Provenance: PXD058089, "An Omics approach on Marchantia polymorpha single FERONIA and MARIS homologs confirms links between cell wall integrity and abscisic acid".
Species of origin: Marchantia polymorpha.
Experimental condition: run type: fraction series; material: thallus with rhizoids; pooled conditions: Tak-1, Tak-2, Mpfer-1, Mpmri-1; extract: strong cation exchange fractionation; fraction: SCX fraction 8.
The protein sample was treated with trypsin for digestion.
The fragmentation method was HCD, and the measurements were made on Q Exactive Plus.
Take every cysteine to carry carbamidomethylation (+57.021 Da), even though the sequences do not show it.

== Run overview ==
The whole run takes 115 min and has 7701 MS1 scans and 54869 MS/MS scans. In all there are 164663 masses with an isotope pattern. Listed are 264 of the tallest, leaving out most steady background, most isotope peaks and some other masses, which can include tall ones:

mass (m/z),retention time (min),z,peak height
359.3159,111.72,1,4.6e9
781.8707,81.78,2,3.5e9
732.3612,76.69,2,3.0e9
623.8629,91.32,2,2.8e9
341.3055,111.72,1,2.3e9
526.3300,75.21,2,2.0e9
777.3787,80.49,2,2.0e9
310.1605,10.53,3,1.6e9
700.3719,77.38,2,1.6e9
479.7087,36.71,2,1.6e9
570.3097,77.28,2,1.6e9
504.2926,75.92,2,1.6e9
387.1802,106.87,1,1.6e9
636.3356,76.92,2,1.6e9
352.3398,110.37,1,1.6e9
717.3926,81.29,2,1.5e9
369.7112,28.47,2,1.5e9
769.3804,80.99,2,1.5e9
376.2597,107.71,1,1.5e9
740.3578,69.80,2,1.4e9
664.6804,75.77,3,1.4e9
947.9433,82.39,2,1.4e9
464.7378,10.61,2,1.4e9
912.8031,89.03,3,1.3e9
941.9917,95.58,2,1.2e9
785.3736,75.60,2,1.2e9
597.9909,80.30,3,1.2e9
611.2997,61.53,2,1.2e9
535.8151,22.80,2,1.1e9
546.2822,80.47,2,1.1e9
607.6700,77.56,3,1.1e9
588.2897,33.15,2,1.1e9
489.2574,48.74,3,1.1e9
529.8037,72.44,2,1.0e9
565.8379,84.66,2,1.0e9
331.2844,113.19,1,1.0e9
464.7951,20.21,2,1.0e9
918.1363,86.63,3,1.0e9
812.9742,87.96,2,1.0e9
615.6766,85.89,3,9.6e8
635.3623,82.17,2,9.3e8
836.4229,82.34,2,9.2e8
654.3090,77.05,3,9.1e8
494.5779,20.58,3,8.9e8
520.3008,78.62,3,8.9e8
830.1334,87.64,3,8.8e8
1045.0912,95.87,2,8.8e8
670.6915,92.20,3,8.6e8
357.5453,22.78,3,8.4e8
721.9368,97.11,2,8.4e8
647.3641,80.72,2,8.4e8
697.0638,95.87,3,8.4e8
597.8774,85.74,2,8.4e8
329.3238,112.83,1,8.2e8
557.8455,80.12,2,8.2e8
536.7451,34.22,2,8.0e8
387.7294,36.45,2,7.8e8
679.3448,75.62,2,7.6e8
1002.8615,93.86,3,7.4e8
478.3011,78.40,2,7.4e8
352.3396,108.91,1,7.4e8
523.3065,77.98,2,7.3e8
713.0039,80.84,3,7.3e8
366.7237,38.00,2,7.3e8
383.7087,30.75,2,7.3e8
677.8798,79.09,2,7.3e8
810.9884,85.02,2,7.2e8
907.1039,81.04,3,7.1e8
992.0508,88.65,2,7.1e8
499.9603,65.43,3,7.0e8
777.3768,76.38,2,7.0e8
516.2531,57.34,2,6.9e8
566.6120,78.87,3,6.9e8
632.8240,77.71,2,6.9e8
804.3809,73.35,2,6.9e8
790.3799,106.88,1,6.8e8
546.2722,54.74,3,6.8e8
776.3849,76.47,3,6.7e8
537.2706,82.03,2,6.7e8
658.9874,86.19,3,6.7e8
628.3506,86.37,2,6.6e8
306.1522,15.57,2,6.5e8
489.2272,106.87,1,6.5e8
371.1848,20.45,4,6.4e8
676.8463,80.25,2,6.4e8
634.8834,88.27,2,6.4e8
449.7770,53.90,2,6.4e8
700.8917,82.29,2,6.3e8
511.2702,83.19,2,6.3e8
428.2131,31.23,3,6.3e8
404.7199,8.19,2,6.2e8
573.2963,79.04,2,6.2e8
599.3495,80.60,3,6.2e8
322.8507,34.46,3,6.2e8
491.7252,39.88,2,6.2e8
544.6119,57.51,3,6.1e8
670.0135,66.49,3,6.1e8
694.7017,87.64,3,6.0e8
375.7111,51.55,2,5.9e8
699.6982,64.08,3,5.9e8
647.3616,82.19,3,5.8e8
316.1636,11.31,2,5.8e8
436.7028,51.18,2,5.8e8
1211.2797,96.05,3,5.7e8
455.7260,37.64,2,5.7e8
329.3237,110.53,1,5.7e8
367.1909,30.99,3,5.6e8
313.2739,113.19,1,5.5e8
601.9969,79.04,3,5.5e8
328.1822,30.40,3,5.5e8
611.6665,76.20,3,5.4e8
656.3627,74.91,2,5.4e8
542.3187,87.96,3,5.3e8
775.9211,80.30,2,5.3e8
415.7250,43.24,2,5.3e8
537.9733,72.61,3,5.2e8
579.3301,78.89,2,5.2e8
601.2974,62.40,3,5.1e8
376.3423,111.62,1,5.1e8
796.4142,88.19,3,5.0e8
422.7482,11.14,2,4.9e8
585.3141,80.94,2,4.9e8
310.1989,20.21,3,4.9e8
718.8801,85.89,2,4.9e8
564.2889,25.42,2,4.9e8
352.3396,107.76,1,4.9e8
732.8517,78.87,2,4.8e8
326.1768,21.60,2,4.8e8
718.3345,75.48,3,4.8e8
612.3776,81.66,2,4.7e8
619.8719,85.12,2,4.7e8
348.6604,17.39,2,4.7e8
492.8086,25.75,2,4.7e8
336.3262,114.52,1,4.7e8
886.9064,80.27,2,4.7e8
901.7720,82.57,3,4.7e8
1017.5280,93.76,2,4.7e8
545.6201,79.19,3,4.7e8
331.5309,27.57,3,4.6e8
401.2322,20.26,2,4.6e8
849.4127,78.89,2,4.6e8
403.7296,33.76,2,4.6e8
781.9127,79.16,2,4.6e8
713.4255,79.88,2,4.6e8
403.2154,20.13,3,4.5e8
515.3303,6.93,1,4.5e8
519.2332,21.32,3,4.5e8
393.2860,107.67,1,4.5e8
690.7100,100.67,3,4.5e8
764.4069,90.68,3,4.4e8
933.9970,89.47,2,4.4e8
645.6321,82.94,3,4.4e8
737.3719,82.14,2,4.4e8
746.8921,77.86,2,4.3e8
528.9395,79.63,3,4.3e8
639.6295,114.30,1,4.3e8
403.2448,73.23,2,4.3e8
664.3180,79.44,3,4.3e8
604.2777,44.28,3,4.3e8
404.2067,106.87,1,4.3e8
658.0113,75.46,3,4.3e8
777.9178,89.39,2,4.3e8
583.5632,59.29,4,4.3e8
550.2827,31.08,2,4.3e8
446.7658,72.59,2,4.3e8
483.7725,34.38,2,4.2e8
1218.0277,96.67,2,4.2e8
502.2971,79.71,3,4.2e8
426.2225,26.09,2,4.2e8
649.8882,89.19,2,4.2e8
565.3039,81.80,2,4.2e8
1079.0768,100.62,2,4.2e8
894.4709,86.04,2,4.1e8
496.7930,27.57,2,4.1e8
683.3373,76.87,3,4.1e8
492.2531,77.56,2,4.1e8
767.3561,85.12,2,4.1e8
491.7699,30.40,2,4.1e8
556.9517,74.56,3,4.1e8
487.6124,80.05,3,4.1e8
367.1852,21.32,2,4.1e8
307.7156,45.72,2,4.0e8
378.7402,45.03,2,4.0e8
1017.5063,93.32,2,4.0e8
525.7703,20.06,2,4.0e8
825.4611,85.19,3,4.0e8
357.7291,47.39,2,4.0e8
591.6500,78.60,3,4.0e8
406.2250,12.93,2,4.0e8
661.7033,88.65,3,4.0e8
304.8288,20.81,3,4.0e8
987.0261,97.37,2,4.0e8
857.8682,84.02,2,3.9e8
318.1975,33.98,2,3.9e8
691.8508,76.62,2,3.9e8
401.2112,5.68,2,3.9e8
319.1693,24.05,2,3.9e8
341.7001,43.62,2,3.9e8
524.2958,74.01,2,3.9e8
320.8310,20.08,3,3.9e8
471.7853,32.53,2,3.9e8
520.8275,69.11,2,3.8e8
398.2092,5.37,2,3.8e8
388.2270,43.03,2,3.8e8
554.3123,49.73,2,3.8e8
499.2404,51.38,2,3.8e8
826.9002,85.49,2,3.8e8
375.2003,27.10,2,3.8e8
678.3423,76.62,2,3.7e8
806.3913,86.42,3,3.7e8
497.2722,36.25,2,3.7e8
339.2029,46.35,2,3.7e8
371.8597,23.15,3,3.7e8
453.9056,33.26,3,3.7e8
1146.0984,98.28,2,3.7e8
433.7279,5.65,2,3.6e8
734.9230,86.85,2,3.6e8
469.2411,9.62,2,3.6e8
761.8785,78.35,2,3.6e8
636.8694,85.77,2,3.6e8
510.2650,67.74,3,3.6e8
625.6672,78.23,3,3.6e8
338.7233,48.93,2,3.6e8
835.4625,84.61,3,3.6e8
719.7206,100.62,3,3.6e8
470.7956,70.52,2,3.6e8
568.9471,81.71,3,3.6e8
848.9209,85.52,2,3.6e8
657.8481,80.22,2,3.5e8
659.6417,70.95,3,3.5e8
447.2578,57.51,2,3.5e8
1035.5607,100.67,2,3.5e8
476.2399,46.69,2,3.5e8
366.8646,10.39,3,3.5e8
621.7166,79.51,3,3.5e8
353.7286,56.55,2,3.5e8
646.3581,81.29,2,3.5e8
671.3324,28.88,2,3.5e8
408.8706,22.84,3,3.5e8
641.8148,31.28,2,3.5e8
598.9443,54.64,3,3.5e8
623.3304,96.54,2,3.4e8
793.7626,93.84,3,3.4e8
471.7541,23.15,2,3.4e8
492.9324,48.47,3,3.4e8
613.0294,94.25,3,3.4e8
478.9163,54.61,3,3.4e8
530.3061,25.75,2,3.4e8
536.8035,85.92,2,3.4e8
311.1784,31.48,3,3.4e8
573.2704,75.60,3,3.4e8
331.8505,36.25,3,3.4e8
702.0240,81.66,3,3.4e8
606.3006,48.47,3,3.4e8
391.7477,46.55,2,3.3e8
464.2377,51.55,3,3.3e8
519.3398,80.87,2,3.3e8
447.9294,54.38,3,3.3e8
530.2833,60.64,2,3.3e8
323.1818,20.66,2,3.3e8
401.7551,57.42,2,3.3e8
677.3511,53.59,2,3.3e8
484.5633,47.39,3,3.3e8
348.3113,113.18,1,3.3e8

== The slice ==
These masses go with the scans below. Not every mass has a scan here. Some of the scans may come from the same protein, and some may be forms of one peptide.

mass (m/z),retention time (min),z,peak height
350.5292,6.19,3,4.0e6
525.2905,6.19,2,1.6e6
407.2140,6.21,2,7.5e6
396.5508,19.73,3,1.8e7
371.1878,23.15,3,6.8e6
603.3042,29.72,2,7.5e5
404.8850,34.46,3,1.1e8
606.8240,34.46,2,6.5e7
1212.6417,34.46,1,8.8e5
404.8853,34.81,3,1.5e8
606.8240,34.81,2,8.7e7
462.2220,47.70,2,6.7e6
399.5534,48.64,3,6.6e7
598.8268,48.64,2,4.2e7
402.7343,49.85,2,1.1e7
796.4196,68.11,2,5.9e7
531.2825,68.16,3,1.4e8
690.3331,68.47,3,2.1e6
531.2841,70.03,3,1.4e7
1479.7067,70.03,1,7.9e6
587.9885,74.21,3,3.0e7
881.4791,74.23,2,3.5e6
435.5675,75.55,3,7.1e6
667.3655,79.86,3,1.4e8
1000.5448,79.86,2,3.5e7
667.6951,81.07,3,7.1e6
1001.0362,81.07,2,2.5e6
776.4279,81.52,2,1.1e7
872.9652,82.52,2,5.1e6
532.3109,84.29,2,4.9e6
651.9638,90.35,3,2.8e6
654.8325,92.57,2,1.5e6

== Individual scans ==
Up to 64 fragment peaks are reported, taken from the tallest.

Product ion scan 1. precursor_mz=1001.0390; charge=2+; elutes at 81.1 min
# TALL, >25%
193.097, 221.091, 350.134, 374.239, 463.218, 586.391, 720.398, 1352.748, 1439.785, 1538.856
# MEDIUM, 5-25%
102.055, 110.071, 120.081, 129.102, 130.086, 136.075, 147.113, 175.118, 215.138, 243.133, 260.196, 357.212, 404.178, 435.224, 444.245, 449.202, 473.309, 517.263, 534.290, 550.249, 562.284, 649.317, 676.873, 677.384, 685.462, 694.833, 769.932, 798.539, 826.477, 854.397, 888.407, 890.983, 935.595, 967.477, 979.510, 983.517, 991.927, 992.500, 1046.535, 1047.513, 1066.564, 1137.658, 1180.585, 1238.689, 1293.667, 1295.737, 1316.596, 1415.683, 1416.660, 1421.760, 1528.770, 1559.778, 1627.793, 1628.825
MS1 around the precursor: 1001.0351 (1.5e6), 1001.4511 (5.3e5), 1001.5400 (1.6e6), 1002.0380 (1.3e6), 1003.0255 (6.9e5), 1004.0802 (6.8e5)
Call: GYELVSGGTSN[+0.9840]HLVLVNLK, firm
Annotation:
imm. E	102.06
imm. H	110.07
y1-H2O+	129.10
y1-NH3+	130.09
imm. Y	136.08
y1+	147.11
a2+	193.10
EL-CO internal	215.14
b2+	221.09
EL internal	243.13
y2+	260.20
b3+	350.13
y3-NH3+	357.21
y3+	374.24
a4+	435.22
b4+	463.22
y4+	473.31
a5+	534.29
b5+	562.28
y5+	586.39
b6+	649.32
y13++	676.87
y6+	685.46
y14++	720.40
y15++	769.93
y7+	798.54
y16++	826.48
y17++	890.98
y8+	935.60
y10+	1137.66
y11+	1238.69
y12+	1295.74
b13+	1316.60
y13+	1352.75
b14+	1415.68
y14-H2O+	1421.76
y14+	1439.79
b15+	1528.77
y15+	1538.86

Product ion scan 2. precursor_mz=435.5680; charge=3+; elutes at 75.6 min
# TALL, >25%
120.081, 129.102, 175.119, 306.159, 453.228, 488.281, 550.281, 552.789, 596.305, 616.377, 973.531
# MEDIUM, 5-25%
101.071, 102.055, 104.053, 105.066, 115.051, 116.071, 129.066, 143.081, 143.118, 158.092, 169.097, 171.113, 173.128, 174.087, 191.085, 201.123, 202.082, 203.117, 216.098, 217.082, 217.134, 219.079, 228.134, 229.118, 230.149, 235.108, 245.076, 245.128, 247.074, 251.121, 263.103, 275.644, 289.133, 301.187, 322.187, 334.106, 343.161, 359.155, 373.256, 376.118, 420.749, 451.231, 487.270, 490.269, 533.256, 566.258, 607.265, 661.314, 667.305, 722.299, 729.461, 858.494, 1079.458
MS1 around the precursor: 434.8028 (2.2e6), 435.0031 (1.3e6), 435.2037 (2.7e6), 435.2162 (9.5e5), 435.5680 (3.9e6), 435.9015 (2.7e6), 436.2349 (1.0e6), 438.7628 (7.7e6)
Call: LSMDELKDVVR, firm
Annotation:
imm. E	102.06
imm. M	104.05
y1-NH3+	158.09
a2+	173.13
y1+	175.12
b2+	201.12
SMD internal	334.11
y3+	373.26
MDE internal	376.12
y7-H2O++	420.75
y8++	487.27
y4+	488.28
y9++	552.79
y10++	596.31
y5+	616.38
y6+	729.46
y8+	973.53

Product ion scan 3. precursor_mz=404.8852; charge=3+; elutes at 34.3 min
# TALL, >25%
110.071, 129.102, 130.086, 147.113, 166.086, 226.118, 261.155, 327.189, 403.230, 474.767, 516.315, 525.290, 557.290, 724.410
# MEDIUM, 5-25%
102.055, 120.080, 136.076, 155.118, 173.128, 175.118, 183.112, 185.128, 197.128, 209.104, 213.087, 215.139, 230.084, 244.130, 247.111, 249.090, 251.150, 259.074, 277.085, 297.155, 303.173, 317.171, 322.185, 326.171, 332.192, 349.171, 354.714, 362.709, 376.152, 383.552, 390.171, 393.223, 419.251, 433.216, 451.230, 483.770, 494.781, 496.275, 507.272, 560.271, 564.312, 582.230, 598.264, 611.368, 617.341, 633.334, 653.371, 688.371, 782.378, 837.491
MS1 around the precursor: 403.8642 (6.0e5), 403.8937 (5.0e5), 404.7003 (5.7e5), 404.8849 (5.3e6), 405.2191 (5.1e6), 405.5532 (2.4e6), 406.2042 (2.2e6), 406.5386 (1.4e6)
Call: VM[+15.9949]ELAHIAANK, firm
Annotation:
imm. E	102.06
imm. H	110.07
y1-H2O+	129.10
y1-NH3+	130.09
y1+	147.11
b2-CH4SO+	183.11
LA internal	185.13
AH internal	209.10
y2-NH3+	244.13
b2+	247.11
M[+15.9949]E-CO internal	249.09
HI internal	251.15
M[+15.9949]E-H2O internal	259.07
y2+	261.16
M[+15.9949]E internal	277.09
LAH internal	322.19
y6++	327.19
y3+	332.19
b6++	349.17
y7++	362.71
b3+	376.15
precursor-CH4SO+++	383.55
M[+15.9949]EL internal	390.17
AHIA internal	393.22
y4+	403.23
y8++	419.25
ELAH internal	451.23
y9-H2O++	474.77
y9++	483.77
b5-CH4SO+	496.28
y5+	516.32
y10-CH4SO++	525.29
y10++	557.29
b5+	560.27
b6-CH4SO+	633.33
y6+	653.37
y7+	724.41
y8+	837.49

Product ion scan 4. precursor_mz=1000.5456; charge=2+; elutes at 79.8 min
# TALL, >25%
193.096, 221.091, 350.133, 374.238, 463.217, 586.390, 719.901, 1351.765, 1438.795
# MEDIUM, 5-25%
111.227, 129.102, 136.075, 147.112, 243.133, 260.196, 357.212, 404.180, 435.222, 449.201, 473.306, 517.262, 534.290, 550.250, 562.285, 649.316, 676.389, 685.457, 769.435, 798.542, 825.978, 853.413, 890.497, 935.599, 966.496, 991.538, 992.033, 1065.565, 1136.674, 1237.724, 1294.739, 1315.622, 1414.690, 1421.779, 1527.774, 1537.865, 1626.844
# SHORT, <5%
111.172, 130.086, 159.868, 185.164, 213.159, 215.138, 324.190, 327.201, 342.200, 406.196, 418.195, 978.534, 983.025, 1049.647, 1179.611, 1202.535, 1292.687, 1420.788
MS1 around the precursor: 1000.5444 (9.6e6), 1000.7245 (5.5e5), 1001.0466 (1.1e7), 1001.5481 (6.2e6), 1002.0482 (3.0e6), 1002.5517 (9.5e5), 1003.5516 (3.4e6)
Relative to scan 1, the neutral mass is about 0.99 Da lighter. Recurring here: that scan's y1+, y2+, y3+, y4+, y5+, y6+, y7+ and y8+. Moved by the same mass: that scan's b13+ to 1315.62, b14+ to 1414.69, b15+ to 1527.77, y10+ to 1136.67, y11+ to 1237.72.
Call: GYELVSGGTSNHLVLVNLK, firm
Annotation:
y1-H2O+	129.10
y1-NH3+	130.09
imm. Y	136.08
y1+	147.11
LV-CO internal	185.16
a2+	193.10
LV internal	213.16
EL-CO internal	215.14
b2+	221.09
EL internal	243.13
y2+	260.20
ELV-H2O internal	324.19
LVN internal	327.20
ELV internal	342.20
b3+	350.13
y3-NH3+	357.21
y3+	374.24
YEL internal	406.20
a4+	435.22
b4+	463.22
y4+	473.31
a5+	534.29
b5+	562.29
y5+	586.39
b6+	649.32
y13++	676.39
y6+	685.46
y14++	719.90
y15++	769.44
y7+	798.54
y16++	825.98
y17++	890.50
y8+	935.60
precursor-H2O++	991.54
precursor-NH3++	992.03
y9+	1049.65
y10+	1136.67
b12+	1202.54
y11+	1237.72
y12+	1294.74
b13+	1315.62
y13+	1351.77
b14+	1414.69
y14-H2O+	1420.79
y14-NH3+	1421.78
y14+	1438.80
b15+	1527.77
y15+	1537.87
b16+	1626.84

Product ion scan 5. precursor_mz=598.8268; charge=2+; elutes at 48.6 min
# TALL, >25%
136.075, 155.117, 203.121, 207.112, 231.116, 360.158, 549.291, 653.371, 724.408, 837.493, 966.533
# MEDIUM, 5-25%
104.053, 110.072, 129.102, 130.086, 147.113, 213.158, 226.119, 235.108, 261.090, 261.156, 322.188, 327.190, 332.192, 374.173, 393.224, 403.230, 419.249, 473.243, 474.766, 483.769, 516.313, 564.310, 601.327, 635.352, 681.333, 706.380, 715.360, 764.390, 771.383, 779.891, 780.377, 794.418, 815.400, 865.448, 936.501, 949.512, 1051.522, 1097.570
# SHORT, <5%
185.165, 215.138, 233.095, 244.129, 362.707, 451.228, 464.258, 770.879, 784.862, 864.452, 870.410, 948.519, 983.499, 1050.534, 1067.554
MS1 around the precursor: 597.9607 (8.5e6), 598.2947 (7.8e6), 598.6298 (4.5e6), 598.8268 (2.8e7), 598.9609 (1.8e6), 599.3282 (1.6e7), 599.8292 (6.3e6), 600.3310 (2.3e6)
Against scan 3, the neutral mass is about 15.99 Da lighter. Recurring here: that scan's y5+, y6+, y6++, y7+, y7++, y8+, y8++ and y9++. Shifted by that mass, divided by the ion's charge: that scan's b2+ to 231.12, b3+ to 360.16, y10++ to 549.29.
Call: VMELAHIAANK, firm
Annotation:
imm. M	104.05
imm. H	110.07
y1-H2O+	129.10
y1-NH3+	130.09
y1+	147.11
a2+	203.12
b2+	231.12
ME-CO internal	233.10
y2-NH3+	244.13
ME internal	261.09
y2+	261.16
LAH internal	322.19
y6++	327.19
y3+	332.19
b3+	360.16
y7++	362.71
MEL internal	374.17
AHIA internal	393.22
y4+	403.23
y8++	419.25
ELAH internal	451.23
b4+	473.24
y9-H2O++	474.77
y9++	483.77
y5+	516.31
y10++	549.29
y6+	653.37
b6+	681.33
y7+	724.41
b7+	794.42
y8+	837.49
b8+	865.45
b9+	936.50
y9-H2O+	948.52
y9-NH3+	949.51
y9+	966.53
b10+	1050.53
y10+	1097.57

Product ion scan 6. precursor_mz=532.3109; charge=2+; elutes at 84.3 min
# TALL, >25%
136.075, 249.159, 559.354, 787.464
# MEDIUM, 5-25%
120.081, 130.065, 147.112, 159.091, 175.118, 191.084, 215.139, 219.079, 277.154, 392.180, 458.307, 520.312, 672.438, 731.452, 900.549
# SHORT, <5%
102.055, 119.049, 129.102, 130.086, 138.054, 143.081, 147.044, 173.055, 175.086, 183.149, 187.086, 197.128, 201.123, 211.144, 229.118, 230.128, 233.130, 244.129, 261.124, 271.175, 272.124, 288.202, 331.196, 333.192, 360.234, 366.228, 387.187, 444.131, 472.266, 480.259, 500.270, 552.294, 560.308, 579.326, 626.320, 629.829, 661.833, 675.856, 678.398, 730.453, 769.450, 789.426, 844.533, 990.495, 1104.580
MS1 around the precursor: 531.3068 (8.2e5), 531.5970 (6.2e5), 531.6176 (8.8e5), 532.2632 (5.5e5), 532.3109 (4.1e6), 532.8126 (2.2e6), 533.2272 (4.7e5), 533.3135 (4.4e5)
Call: YLDLTGIIR, good / YLDITGILR, speculative
Leucine and isoleucine cannot be told apart here.
Annotation under the best match:
imm. Y	136.08
y1+	175.12
LT-H2O internal	197.13
LD-CO internal	201.12
LT internal	215.14
LD internal	229.12
a2+	249.16
y2-NH3+	271.18
b2+	277.15
y2+	288.20
DLTG internal	387.19
b3+	392.18
y4+	458.31
y5+	559.35
y6+	672.44
y7-H2O+	769.45
y7+	787.46
y8+	900.55

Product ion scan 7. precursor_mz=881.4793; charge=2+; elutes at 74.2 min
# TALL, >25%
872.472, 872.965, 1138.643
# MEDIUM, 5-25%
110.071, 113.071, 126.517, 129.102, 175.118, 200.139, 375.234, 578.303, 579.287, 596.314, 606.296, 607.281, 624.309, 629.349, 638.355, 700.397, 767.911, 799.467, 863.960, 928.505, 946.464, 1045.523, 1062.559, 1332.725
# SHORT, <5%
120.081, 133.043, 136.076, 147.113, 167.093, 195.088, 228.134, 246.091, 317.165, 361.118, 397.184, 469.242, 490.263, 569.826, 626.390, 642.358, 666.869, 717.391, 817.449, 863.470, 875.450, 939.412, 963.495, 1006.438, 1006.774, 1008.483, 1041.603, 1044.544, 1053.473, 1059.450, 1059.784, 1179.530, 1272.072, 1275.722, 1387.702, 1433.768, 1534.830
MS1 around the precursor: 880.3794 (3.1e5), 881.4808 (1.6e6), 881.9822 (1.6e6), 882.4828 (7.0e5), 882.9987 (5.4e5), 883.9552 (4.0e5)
Call: QVTTGHPLEVPIDISR, firm
Annotation:
imm. H	110.07
GH-CO internal	167.09
y1+	175.12
GH internal	195.09
a2+	200.14
b2+	228.13
y3+	375.23
TTGH internal	397.18
b5-H2O+	469.24
y4+	490.26
y10++	569.83
a6+	596.31
b6-H2O+	606.30
b6-NH3+	607.28
b6+	624.31
y11-H2O++	629.35
y11++	638.36
y12++	666.87
y6+	700.40
y13++	717.39
y14++	767.91
y7+	799.47
y15++	817.45
precursor-H2O++	872.47
precursor-NH3++	872.97
y8+	928.51
b9-NH3+	946.46
b9+	963.50
y9+	1041.60
b10-H2O+	1044.54
b10-NH3+	1045.52
b10+	1062.56
y10+	1138.64
y12+	1332.73
b13+	1387.70
y13+	1433.77
y14+	1534.83

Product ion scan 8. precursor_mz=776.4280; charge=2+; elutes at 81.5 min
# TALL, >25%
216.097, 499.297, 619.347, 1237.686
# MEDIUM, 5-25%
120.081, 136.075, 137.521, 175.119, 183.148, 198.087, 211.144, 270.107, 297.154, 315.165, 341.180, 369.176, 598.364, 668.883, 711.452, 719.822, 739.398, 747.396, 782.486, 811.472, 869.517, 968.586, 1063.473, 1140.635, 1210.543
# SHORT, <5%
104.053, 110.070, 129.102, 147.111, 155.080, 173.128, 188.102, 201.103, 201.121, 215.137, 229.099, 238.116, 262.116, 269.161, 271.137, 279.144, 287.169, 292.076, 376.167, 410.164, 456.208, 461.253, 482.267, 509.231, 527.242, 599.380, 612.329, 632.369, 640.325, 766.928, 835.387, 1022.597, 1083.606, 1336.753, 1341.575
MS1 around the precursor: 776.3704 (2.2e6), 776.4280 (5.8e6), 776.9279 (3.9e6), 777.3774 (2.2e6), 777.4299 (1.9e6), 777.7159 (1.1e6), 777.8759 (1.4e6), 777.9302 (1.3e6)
Call: NTVPGDVSALVPGGIR, firm
Annotation:
PG internal	155.08
TV-CO internal	173.13
y1+	175.12
a2+	188.10
b2-H2O+	198.09
TV internal	201.12
b2+	216.10
PGD internal	270.11
a3+	287.17
b3-H2O+	297.15
b3+	315.17
VPGD internal	369.18
PGDVS internal	456.21
y5-NH3+	482.27
y5+	499.30
PGDVSA internal	527.24
y6+	598.36
y13++	619.35
y14++	668.88
y7+	711.45
y8+	782.49
y9+	869.52
y10+	968.59
y11+	1083.61
y12+	1140.64
y13+	1237.69
y14+	1336.75

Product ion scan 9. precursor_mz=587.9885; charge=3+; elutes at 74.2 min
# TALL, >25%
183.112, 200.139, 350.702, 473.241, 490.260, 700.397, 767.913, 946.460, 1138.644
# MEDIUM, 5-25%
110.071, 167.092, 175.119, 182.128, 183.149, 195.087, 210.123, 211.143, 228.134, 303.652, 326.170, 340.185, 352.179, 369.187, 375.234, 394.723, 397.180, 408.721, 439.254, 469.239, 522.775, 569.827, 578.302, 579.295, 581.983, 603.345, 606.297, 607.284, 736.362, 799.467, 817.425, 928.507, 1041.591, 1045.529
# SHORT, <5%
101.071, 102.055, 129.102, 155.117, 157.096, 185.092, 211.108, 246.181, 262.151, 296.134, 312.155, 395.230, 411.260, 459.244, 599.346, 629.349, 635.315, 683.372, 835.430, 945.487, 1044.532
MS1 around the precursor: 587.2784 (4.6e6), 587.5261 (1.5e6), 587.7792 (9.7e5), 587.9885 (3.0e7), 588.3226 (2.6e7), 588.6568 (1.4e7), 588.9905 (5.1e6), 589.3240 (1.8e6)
The same neutral mass as scan 7, at another charge and at about the same time. Recurring here: that scan's y4+, y6+, y7+, y8+, y9+, y10+, y10++ and y14++.
Call: QVTTGHPLEVPIDISR, firm
Annotation:
a1+	101.07
imm. E	102.06
imm. H	110.07
GH-CO internal	167.09
y1+	175.12
PL-CO internal	183.15
GH internal	195.09
a2+	200.14
b2-H2O+	210.12
b2-NH3+	211.11
PL internal	211.14
b2+	228.13
y2+	262.15
TGH internal	296.13
b6-H2O++	303.65
b3-NH3+	312.16
EVP internal	326.17
PLE internal	340.19
y6++	350.70
b7-H2O++	352.18
y3+	375.23
TTGH internal	397.18
b8-H2O++	408.72
PLEV internal	439.25
b5-H2O+	469.24
y4+	490.26
b10-H2O++	522.78
y10++	569.83
precursor-H2O+++	581.98
y5+	603.35
b6-H2O+	606.30
b6-NH3+	607.28
y11-H2O++	629.35
y6-NH3+	683.37
y6+	700.40
y14++	767.91
y7+	799.47
b8-NH3+	817.43
y8+	928.51
b9-NH3+	946.46
y9+	1041.59
b10-NH3+	1045.53
y10+	1138.64

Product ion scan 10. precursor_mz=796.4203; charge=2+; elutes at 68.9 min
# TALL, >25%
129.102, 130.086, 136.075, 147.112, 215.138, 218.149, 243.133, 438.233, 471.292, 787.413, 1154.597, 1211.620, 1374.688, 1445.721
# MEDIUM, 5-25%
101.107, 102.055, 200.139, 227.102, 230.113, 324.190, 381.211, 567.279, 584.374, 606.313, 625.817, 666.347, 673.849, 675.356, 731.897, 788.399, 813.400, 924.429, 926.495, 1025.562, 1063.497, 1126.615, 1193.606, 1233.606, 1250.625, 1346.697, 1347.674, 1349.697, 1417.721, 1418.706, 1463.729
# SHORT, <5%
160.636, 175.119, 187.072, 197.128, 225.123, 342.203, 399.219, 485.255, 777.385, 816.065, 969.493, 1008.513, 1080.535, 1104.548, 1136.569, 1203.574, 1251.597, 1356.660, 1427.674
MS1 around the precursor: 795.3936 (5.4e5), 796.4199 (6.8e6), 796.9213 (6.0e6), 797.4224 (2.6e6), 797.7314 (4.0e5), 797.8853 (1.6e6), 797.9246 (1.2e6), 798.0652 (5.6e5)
Call: EIVGLREEVEGYAK, firm
Annotation:
imm. K	101.11
a1+	102.06
y1-H2O+	129.10
y1-NH3+	130.09
imm. Y	136.08
y1+	147.11
EG internal	187.07
y2-H2O+	200.14
a2+	215.14
y2+	218.15
b2-H2O+	225.12
b2+	243.13
b3-H2O+	324.19
b3+	342.20
y3+	381.21
b4+	399.22
y4+	438.23
y5+	567.28
b11++	606.31
y11++	625.82
y6+	666.35
y12++	675.36
y13++	731.90
y7-H2O+	777.39
precursor-H2O++	787.41
y8+	924.43
b8+	926.50
b9+	1025.56
y9-NH3+	1063.50
y9+	1080.54
b10+	1154.60
y10+	1193.61
b11+	1211.62
y11-NH3+	1233.61
y11+	1250.63
a12+	1346.70
y12+	1349.70
b12-H2O+	1356.66
b12+	1374.69
a13+	1417.72
b13+	1445.72

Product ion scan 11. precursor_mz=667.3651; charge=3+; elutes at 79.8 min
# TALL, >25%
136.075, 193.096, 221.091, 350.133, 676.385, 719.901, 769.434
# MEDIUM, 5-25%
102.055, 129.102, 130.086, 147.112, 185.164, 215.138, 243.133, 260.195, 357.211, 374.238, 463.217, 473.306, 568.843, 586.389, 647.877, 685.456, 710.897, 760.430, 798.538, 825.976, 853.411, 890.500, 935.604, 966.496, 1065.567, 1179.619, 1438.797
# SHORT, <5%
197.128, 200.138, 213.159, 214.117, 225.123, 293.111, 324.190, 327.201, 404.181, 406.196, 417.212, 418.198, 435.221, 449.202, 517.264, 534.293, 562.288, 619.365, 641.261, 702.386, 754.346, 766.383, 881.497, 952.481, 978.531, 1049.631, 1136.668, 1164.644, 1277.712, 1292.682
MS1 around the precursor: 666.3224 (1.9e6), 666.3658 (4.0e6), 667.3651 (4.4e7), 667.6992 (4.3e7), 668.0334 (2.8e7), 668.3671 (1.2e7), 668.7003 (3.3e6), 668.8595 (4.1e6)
The same neutral mass as scan 4, in a different charge state and at about the same time. Shared peaks include scan 4's y8+, y10+, y13++, y14+, y14++, y15++, y16++ and y17++.
Call: GYELVSGGTSNHLVLVNLK, firm
Annotation:
imm. E	102.06
y1-H2O+	129.10
y1-NH3+	130.09
imm. Y	136.08
y1+	147.11
LV-CO internal	185.16
a2+	193.10
LV internal	213.16
VN internal	214.12
EL-CO internal	215.14
b2+	221.09
EL-H2O internal	225.12
EL internal	243.13
y2+	260.20
YE internal	293.11
LVN internal	327.20
b3+	350.13
y3-NH3+	357.21
y3+	374.24
YEL internal	406.20
a4+	435.22
b4+	463.22
y4+	473.31
a5+	534.29
b5+	562.29
y10++	568.84
y5+	586.39
y11++	619.37
y12++	647.88
y13++	676.39
y6+	685.46
y14-H2O++	710.90
y14++	719.90
y15-H2O++	760.43
y15++	769.43
y7+	798.54
y16++	825.98
y17-H2O++	881.50
y17++	890.50
y8+	935.60
y10+	1136.67
y12-NH3+	1277.71
y14+	1438.80

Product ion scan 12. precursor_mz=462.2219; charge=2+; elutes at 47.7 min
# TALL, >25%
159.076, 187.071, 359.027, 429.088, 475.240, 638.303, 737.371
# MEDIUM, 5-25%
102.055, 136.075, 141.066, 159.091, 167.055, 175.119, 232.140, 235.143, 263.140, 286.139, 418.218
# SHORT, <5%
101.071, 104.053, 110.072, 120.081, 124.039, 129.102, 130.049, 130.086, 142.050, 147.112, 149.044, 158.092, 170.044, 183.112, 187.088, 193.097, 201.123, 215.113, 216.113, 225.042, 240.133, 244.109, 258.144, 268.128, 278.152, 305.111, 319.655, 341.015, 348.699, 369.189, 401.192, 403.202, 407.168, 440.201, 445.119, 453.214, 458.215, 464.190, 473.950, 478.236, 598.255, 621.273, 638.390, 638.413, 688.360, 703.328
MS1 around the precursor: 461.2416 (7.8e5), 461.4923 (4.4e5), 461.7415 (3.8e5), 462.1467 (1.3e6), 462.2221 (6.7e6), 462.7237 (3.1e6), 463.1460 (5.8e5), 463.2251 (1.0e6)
Call: GEVYGWGR, firm
Annotation:
imm. E	102.06
imm. Y	136.08
y1-NH3+	158.09
a2+	159.08
imm. W	159.09
y1+	175.12
b2+	187.07
y2-NH3+	215.11
GW-CO internal	216.11
y2+	232.14
VY-CO internal	235.14
GW internal	244.11
a3+	258.14
VY internal	263.14
b3-H2O+	268.13
b3+	286.14
y5++	319.66
y6++	369.19
y3-NH3+	401.19
YGW internal	407.17
y3+	418.22
precursor-H2O++	453.21
y4-NH3+	458.22
YGWG internal	464.19
y4+	475.24
y5-NH3+	621.27
y5+	638.30
y6+	737.37

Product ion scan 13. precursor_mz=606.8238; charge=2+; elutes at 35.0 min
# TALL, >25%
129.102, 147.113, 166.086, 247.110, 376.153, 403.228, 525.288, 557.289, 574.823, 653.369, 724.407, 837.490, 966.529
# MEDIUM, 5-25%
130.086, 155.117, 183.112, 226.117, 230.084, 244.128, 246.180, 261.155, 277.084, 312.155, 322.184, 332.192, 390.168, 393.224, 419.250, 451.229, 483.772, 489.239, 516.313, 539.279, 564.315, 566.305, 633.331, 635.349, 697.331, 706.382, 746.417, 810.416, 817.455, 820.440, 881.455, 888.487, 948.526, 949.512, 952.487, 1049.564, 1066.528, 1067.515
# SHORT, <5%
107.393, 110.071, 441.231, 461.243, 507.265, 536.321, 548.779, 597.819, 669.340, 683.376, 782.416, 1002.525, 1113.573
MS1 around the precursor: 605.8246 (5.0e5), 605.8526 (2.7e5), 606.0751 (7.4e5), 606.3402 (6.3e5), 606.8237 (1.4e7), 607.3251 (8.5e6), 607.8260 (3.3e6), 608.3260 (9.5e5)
The same neutral mass as scan 3, at another charge. Recurring here: scan 3's y4+, y5+, y6+, y7+, y8+, y8++, y9++ and y10++.
Call: VM[+15.9949]ELAHIAANK, firm
Annotation:
imm. H	110.07
y1-H2O+	129.10
y1-NH3+	130.09
y1+	147.11
b2-CH4SO+	183.11
y2-NH3+	244.13
b2+	247.11
y2+	261.16
M[+15.9949]E internal	277.08
b3-CH4SO+	312.16
LAH internal	322.18
y3+	332.19
b3+	376.15
M[+15.9949]EL internal	390.17
AHIA internal	393.22
y4+	403.23
y8++	419.25
b8++	441.23
ELAH internal	451.23
a4+	461.24
y9++	483.77
b4+	489.24
y5+	516.31
y10-CH4SO++	525.29
y10-NH3++	548.78
y10++	557.29
precursor-CH4SO++	574.82
precursor-H2O++	597.82
b6-CH4SO+	633.33
y6+	653.37
a6+	669.34
b6+	697.33
y7+	724.41
b7-CH4SO+	746.42
a7+	782.42
b7+	810.42
b8-CH4SO+	817.46
y8+	837.49
b8+	881.46
b9-CH4SO+	888.49
y9-H2O+	948.53
y9-NH3+	949.51
b9+	952.49
y9+	966.53
y10-CH4SO+	1049.56
b10+	1066.53
y10+	1113.57

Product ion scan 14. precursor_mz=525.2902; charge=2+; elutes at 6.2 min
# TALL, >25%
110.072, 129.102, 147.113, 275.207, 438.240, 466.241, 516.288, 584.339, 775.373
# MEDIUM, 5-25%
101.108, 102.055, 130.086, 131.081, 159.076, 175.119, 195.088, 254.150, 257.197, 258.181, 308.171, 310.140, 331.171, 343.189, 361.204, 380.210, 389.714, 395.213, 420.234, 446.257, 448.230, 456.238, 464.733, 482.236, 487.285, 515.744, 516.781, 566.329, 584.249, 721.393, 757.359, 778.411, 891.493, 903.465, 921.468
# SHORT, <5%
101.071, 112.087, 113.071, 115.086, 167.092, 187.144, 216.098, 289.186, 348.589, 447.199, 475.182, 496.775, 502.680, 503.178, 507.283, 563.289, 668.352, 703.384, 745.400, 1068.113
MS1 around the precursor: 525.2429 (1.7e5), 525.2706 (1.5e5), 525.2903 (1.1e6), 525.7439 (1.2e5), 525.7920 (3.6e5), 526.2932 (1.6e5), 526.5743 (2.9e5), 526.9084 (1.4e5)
Call: GTLGHPPDKK, firm
Annotation:
imm. K	101.11
imm. H	110.07
y1-H2O+	129.10
y1-NH3+	130.09
a2+	131.08
y1+	147.11
b2+	159.08
GH-CO internal	167.09
GH internal	195.09
b3-H2O+	254.15
y2-H2O+	257.20
y2-NH3+	258.18
y2+	275.21
LGH internal	308.17
PPD internal	310.14
y6++	361.20
y7++	389.71
y8++	446.26
HPPD internal	447.20
b5-H2O+	448.23
b5+	466.24
y4+	487.29
y9++	496.78
precursor-H2O++	516.29
precursor-NH3++	516.78
b6+	563.29
y5-H2O+	566.33
y5+	584.34
y6-H2O+	703.38
y6+	721.39
b8-H2O+	757.36
b8+	775.37
y7+	778.41
y8+	891.49
b9+	903.47

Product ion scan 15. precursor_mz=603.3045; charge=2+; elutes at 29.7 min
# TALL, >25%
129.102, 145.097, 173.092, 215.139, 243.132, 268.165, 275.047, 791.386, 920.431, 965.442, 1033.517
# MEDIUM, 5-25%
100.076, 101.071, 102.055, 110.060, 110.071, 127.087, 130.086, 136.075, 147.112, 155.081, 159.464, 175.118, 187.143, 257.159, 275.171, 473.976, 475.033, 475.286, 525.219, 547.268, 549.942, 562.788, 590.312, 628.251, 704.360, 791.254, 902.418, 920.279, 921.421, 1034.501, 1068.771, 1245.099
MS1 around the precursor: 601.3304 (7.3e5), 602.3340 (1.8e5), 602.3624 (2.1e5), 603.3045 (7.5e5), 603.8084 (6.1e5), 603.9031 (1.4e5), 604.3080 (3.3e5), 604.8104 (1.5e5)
Call: ATLESNDSLQK, firm
Annotation:
imm. Q	101.07
imm. E	102.06
y1-H2O+	129.10
y1-NH3+	130.09
a2+	145.10
y1+	147.11
b2-H2O+	155.08
b2+	173.09
TL-CO internal	187.14
TL internal	215.14
LE internal	243.13
y2-H2O+	257.16
b3-H2O+	268.17
y2+	275.17
y4+	475.29
y5+	590.31
y6+	704.36
y7+	791.39
y8-H2O+	902.42
y8+	920.43
y9+	1033.52

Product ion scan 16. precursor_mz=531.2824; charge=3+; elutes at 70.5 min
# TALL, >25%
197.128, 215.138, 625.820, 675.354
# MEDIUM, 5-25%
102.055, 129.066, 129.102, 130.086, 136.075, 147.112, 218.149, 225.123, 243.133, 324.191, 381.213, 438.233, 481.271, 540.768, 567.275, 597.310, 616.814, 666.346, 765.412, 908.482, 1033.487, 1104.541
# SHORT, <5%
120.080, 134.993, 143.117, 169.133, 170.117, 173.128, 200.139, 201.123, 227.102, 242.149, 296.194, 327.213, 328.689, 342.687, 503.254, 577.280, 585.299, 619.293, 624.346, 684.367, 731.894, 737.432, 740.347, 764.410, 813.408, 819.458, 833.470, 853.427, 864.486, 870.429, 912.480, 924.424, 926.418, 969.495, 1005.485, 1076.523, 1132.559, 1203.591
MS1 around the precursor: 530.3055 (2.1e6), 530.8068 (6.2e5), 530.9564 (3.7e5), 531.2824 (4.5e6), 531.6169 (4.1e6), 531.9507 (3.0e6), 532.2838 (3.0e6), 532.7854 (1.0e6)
The same neutral mass as scan 10, at another charge, but 2 min later. The peaks in common include scan 10's y3+, y4+, y5+, y6+, y8+, y11++, y12++ and y13++.
Call: EIVGLREEVEGYAK, firm
Annotation:
a1+	102.06
y1-H2O+	129.10
y1-NH3+	130.09
imm. Y	136.08
y1+	147.11
y2-H2O+	200.14
y2-NH3+	201.12
a2+	215.14
y2+	218.15
b2-H2O+	225.12
b2+	243.13
b3-H2O+	324.19
GLR internal	327.21
y3+	381.21
y4+	438.23
y9++	540.77
y5+	567.28
y10++	597.31
y11-H2O++	616.81
y11++	625.82
y6+	666.35
y12++	675.35
y13++	731.89
b8-H2O+	908.48
y8+	924.42

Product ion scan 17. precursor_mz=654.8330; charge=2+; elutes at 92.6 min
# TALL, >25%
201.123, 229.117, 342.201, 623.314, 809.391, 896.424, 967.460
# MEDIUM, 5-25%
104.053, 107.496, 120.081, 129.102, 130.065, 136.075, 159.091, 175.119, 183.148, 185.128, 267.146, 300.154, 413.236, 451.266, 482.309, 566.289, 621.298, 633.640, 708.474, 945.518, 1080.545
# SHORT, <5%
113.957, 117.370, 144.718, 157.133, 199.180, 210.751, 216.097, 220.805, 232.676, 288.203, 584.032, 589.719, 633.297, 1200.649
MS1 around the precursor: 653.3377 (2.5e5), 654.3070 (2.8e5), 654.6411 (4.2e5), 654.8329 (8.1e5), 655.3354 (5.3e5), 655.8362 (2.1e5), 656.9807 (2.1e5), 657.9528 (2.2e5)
Call: DLLASWGDYLR, firm
Annotation:
imm. Y	136.08
LA-CO internal	157.13
imm. W	159.09
y1+	175.12
LA internal	185.13
a2+	201.12
b2+	229.12
y2+	288.20
b3+	342.20
b4+	413.24
y3+	451.27
y4+	566.29
y5+	623.31
y6+	809.39
y7+	896.42
y8+	967.46
y9+	1080.55

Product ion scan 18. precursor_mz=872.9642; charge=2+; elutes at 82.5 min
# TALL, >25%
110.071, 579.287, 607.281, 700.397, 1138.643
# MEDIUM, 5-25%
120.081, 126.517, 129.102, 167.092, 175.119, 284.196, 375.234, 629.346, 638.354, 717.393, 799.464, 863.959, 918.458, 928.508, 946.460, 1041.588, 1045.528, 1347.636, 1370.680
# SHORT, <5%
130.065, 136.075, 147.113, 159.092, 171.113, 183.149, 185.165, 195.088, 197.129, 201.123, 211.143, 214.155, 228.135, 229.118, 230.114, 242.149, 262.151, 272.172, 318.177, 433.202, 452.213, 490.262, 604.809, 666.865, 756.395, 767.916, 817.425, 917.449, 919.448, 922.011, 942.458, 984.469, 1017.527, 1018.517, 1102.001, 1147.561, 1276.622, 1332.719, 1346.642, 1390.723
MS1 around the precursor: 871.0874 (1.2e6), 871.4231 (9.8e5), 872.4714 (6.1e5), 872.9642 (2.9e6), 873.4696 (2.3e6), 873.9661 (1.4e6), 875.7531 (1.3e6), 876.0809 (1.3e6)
Relative to scan 9, the neutral mass is about 17.03 Da lighter. The peaks in common include that scan's y3+, y4+, y6+, y7+, y8+, y9+, y10+ and y14++.
Call: [-17.0265]-QVTTGHPLEVPIDISR, firm
Annotation:
imm. H	110.07
GH-CO internal	167.09
y1+	175.12
PL-CO internal	183.15
GH internal	195.09
VP internal	197.13
VT internal	201.12
PL internal	211.14
EV internal	229.12
y2+	262.15
y3+	375.23
b5-H2O+	452.21
y4+	490.26
a6+	579.29
b6+	607.28
y11-H2O++	629.35
y11++	638.35
y12++	666.87
y6+	700.40
y13++	717.39
y14++	767.92
y7+	799.46
b8+	817.43
precursor-H2O++	863.96
y8+	928.51
b9+	946.46
a10+	1017.53
y9+	1041.59
b10+	1045.53
y10+	1138.64
y12+	1332.72
b13+	1370.68

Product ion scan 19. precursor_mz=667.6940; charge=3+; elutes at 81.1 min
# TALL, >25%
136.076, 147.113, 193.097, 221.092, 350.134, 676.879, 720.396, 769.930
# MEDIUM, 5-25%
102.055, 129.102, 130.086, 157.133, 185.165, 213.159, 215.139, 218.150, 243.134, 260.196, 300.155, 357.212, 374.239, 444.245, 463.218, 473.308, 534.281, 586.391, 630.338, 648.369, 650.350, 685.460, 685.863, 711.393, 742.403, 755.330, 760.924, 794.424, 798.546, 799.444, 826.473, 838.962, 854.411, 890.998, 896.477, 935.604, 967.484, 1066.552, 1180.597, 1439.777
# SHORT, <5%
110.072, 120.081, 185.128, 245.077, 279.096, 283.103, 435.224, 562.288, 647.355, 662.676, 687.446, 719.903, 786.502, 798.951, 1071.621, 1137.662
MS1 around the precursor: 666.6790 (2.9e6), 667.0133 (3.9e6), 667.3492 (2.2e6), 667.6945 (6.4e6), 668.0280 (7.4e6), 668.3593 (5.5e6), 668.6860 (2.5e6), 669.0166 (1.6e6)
The same neutral mass as scan 1, in a different charge state and at about the same time. Shared peaks include that scan's y8+, y10+, y13++, y14+, y14++, y15++, y16++ and y17++.
Call: GYELVSGGTSN[+0.9840]HLVLVNLK, good
Annotation:
imm. E	102.06
imm. H	110.07
y1-H2O+	129.10
y1-NH3+	130.09
imm. Y	136.08
y1+	147.11
LV-CO internal	185.17
a2+	193.10
LV internal	213.16
EL-CO internal	215.14
b2+	221.09
EL internal	243.13
y2+	260.20
b3+	350.13
y3-NH3+	357.21
y3+	374.24
a4+	435.22
b4+	463.22
y4+	473.31
b5+	562.29
y5+	586.39
y12++	648.37
y13++	676.88
y6+	685.46
y14-H2O++	711.39
y14++	720.40
y15-H2O++	760.92
y15++	769.93
y7+	798.55
y16++	826.47
y17++	891.00
y8+	935.60
y10+	1137.66
y14+	1439.78

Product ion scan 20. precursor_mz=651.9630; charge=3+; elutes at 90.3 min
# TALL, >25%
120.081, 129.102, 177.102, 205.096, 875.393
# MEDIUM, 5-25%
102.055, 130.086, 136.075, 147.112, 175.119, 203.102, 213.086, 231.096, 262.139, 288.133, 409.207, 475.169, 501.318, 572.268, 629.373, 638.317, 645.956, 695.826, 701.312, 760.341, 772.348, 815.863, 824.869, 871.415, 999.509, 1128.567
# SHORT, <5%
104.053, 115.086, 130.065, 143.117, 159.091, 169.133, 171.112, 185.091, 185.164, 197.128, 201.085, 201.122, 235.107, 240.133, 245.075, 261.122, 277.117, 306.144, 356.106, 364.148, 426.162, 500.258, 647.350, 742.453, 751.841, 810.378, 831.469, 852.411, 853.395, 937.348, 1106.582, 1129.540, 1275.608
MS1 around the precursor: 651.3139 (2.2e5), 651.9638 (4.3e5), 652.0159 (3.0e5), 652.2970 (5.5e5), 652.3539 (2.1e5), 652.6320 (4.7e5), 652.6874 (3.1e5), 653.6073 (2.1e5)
Call: GFTEEDFEKVAEYFDK, firm
Annotation:
imm. E	102.06
imm. F	120.08
y1-H2O+	129.10
y1-NH3+	130.09
imm. Y	136.08
VA-CO internal	143.12
y1+	147.11
VA internal	171.11
a2+	177.10
AE internal	201.09
TE-CO internal	203.10
b2+	205.10
TE-H2O internal	213.09
TE internal	231.10
ED internal	245.08
y2+	262.14
FE internal	277.12
b3-H2O+	288.13
b3+	306.14
AEY internal	364.15
y3+	409.21
YFD internal	426.16
y8++	500.26
y4+	572.27
y10++	638.32
precursor-H2O+++	645.96
y11++	695.83
y5+	701.31
y12-NH3++	751.84
y12++	760.34
y6+	772.35
y13-H2O++	815.86
y13++	824.87
y7+	871.42
y14++	875.39
b8-H2O+	937.35
y8+	999.51

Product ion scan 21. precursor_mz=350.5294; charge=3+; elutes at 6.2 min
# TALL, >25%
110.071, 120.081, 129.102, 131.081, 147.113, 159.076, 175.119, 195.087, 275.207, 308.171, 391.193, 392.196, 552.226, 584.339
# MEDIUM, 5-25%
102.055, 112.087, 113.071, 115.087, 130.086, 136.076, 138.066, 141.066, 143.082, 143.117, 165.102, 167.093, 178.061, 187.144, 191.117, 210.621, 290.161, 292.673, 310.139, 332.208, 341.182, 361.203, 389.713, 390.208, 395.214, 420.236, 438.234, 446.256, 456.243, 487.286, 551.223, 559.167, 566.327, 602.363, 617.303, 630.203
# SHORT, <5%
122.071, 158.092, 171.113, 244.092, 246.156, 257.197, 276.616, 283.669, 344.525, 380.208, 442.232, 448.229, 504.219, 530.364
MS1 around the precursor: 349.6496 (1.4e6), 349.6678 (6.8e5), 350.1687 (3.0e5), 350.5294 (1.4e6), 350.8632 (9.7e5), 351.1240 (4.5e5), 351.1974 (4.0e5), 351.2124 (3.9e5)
Same neutral mass as scan 14, at another charge and at about the same time. Recurring here: scan 14's b2+, y1+, y2+, y4+, y5+, y6++, y7++ and y8++.
Call: GTLGHPPDKK, firm
Annotation:
imm. H	110.07
y1-H2O+	129.10
y1-NH3+	130.09
a2+	131.08
b2-H2O+	141.07
y1+	147.11
b2+	159.08
y2-H2O+	257.20
y2+	275.21
y5-H2O++	283.67
y5++	292.67
LGH internal	308.17
PPD internal	310.14
PDK internal	341.18
precursor-H2O+++	344.53
y6++	361.20
y7++	389.71
PPDK internal	438.23
y8++	446.26
b5-H2O+	448.23
y4+	487.29
y5-H2O+	566.33
y5+	584.34

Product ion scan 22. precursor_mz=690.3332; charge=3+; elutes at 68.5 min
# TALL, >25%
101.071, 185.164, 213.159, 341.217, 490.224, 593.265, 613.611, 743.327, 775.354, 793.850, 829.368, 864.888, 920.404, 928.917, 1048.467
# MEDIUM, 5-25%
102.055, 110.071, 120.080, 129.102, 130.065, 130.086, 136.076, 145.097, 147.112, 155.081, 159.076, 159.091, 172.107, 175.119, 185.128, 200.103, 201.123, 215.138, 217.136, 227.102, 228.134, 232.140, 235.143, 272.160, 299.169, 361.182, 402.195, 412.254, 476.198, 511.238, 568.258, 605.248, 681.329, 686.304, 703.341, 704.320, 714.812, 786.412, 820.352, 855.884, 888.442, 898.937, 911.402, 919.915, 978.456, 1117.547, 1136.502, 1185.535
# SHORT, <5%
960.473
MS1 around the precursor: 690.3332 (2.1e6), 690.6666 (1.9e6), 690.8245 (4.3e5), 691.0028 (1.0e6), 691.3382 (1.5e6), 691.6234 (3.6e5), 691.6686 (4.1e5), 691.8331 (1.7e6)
Call: IVQAATGGWHCLAVDEEGR, firm
Annotation:
imm. Q	101.07
imm. E	102.06
imm. H	110.07
TG internal	159.08
imm. W	159.09
QA-CO internal	172.11
y1+	175.12
LA internal	185.13
a2+	185.16
QA internal	200.10
b2+	213.16
VQ internal	228.13
y2+	232.14
VQA internal	299.17
b3+	341.22
y3+	361.18
b4+	412.25
y4+	490.22
y10++	593.27
y5+	605.25
y11++	686.30
y6+	704.32
y12++	714.81
y13++	743.33
y7+	775.35
y14++	793.85
y15++	829.37
y16-H2O++	855.88
y16++	864.89
y8+	888.44
y17-H2O++	919.92
y17-NH3++	920.40
y17++	928.92
y18++	978.46
y9+	1048.47
y10+	1185.54

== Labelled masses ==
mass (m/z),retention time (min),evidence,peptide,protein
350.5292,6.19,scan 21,GTLGHPPDKK,RCC1-like domain-containing protein (A0A176VGA7)
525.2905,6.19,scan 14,GTLGHPPDKK,RCC1-like domain-containing protein (A0A176VGA7)
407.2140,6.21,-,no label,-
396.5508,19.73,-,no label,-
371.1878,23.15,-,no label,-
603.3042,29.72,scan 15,ATLESNDSLQK,Serine hydroxymethyltransferase (A0A176WEH5)
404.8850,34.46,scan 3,VM[+15.9949]ELAHIAANK,Serine hydroxymethyltransferase (A0A176WEH5)
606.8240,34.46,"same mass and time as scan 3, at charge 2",VM[+15.9949]ELAHIAANK,Serine hydroxymethyltransferase (A0A176WEH5)
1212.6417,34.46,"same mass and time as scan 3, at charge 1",VM[+15.9949]ELAHIAANK,Serine hydroxymethyltransferase (A0A176WEH5)
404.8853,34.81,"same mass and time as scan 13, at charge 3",VM[+15.9949]ELAHIAANK,Serine hydroxymethyltransferase (A0A176WEH5)
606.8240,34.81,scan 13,VM[+15.9949]ELAHIAANK,Serine hydroxymethyltransferase (A0A176WEH5)
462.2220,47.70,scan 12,GEVYGWGR,RCC1-like domain-containing protein (A0A176VGA7)
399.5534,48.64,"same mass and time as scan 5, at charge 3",VMELAHIAANK,Serine hydroxymethyltransferase (A0A176WEH5)
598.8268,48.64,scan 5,VMELAHIAANK,Serine hydroxymethyltransferase (A0A176WEH5)
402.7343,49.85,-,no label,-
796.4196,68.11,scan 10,EIVGLREEVEGYAK,Serine hydroxymethyltransferase (A0A176WEH5)
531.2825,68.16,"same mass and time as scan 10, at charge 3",EIVGLREEVEGYAK,Serine hydroxymethyltransferase (A0A176WEH5)
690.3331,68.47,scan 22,IVQAATGGWHCLAVDEEGR,RCC1-like domain-containing protein (A0A176VGA7)
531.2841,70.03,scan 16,EIVGLREEVEGYAK,Serine hydroxymethyltransferase (A0A176WEH5)
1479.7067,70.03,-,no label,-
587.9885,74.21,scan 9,QVTTGHPLEVPIDISR,RCC1-like domain-containing protein (A0A176VGA7)
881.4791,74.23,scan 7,QVTTGHPLEVPIDISR,RCC1-like domain-containing protein (A0A176VGA7)
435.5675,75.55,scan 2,LSMDELKDVVR,Cytochrome P450 (A0A176VV52)
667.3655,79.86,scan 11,GYELVSGGTSNHLVLVNLK,Serine hydroxymethyltransferase (A0A176WEH5)
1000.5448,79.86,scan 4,GYELVSGGTSNHLVLVNLK,Serine hydroxymethyltransferase (A0A176WEH5)
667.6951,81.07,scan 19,GYELVSGGTSN[+0.9840]HLVLVNLK,Serine hydroxymethyltransferase (A0A176WEH5)
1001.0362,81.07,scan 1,GYELVSGGTSN[+0.9840]HLVLVNLK,Serine hydroxymethyltransferase (A0A176WEH5)
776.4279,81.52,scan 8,NTVPGDVSALVPGGIR,Serine hydroxymethyltransferase (A0A176WEH5)
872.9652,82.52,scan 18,[-17.0265]-QVTTGHPLEVPIDISR,RCC1-like domain-containing protein (A0A176VGA7)
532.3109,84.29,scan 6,YLDLTGIIR,Cytochrome P450 (A0A176VV52)
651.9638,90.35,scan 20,GFTEEDFEKVAEYFDK,Serine hydroxymethyltransferase (A0A176WEH5)
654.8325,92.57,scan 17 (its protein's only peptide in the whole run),DLLASWGDYLR,VLRF1 domain-containing protein (A0A176VWN2) (rests on one peptide)

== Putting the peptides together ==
- Scans 1, 3, 4, 5, 8, 10, 11, 13, 15, 16, 19 and 20: 6 peptides of Serine hydroxymethyltransferase (AXG93_3384s1220, A0A176WEH5). These scans cover residues 381-399, 411-437, 447-462 and 484-508 of its 524 residues.
- Scans 2 and 6: 2 peptides of Cytochrome P450 (AXG93_2752s1880, A0A176VV52). These scans cover residues 219-229 and 249-257 of its 526 residues.
- Scans 7, 9, 12, 14, 18, 21 and 22: 4 peptides of RCC1-like domain-containing protein (AXG93_1765s1010, A0A176VGA7). These scans cover residues 160-169, 185-203, 355-362 and 426-441 of its 504 residues.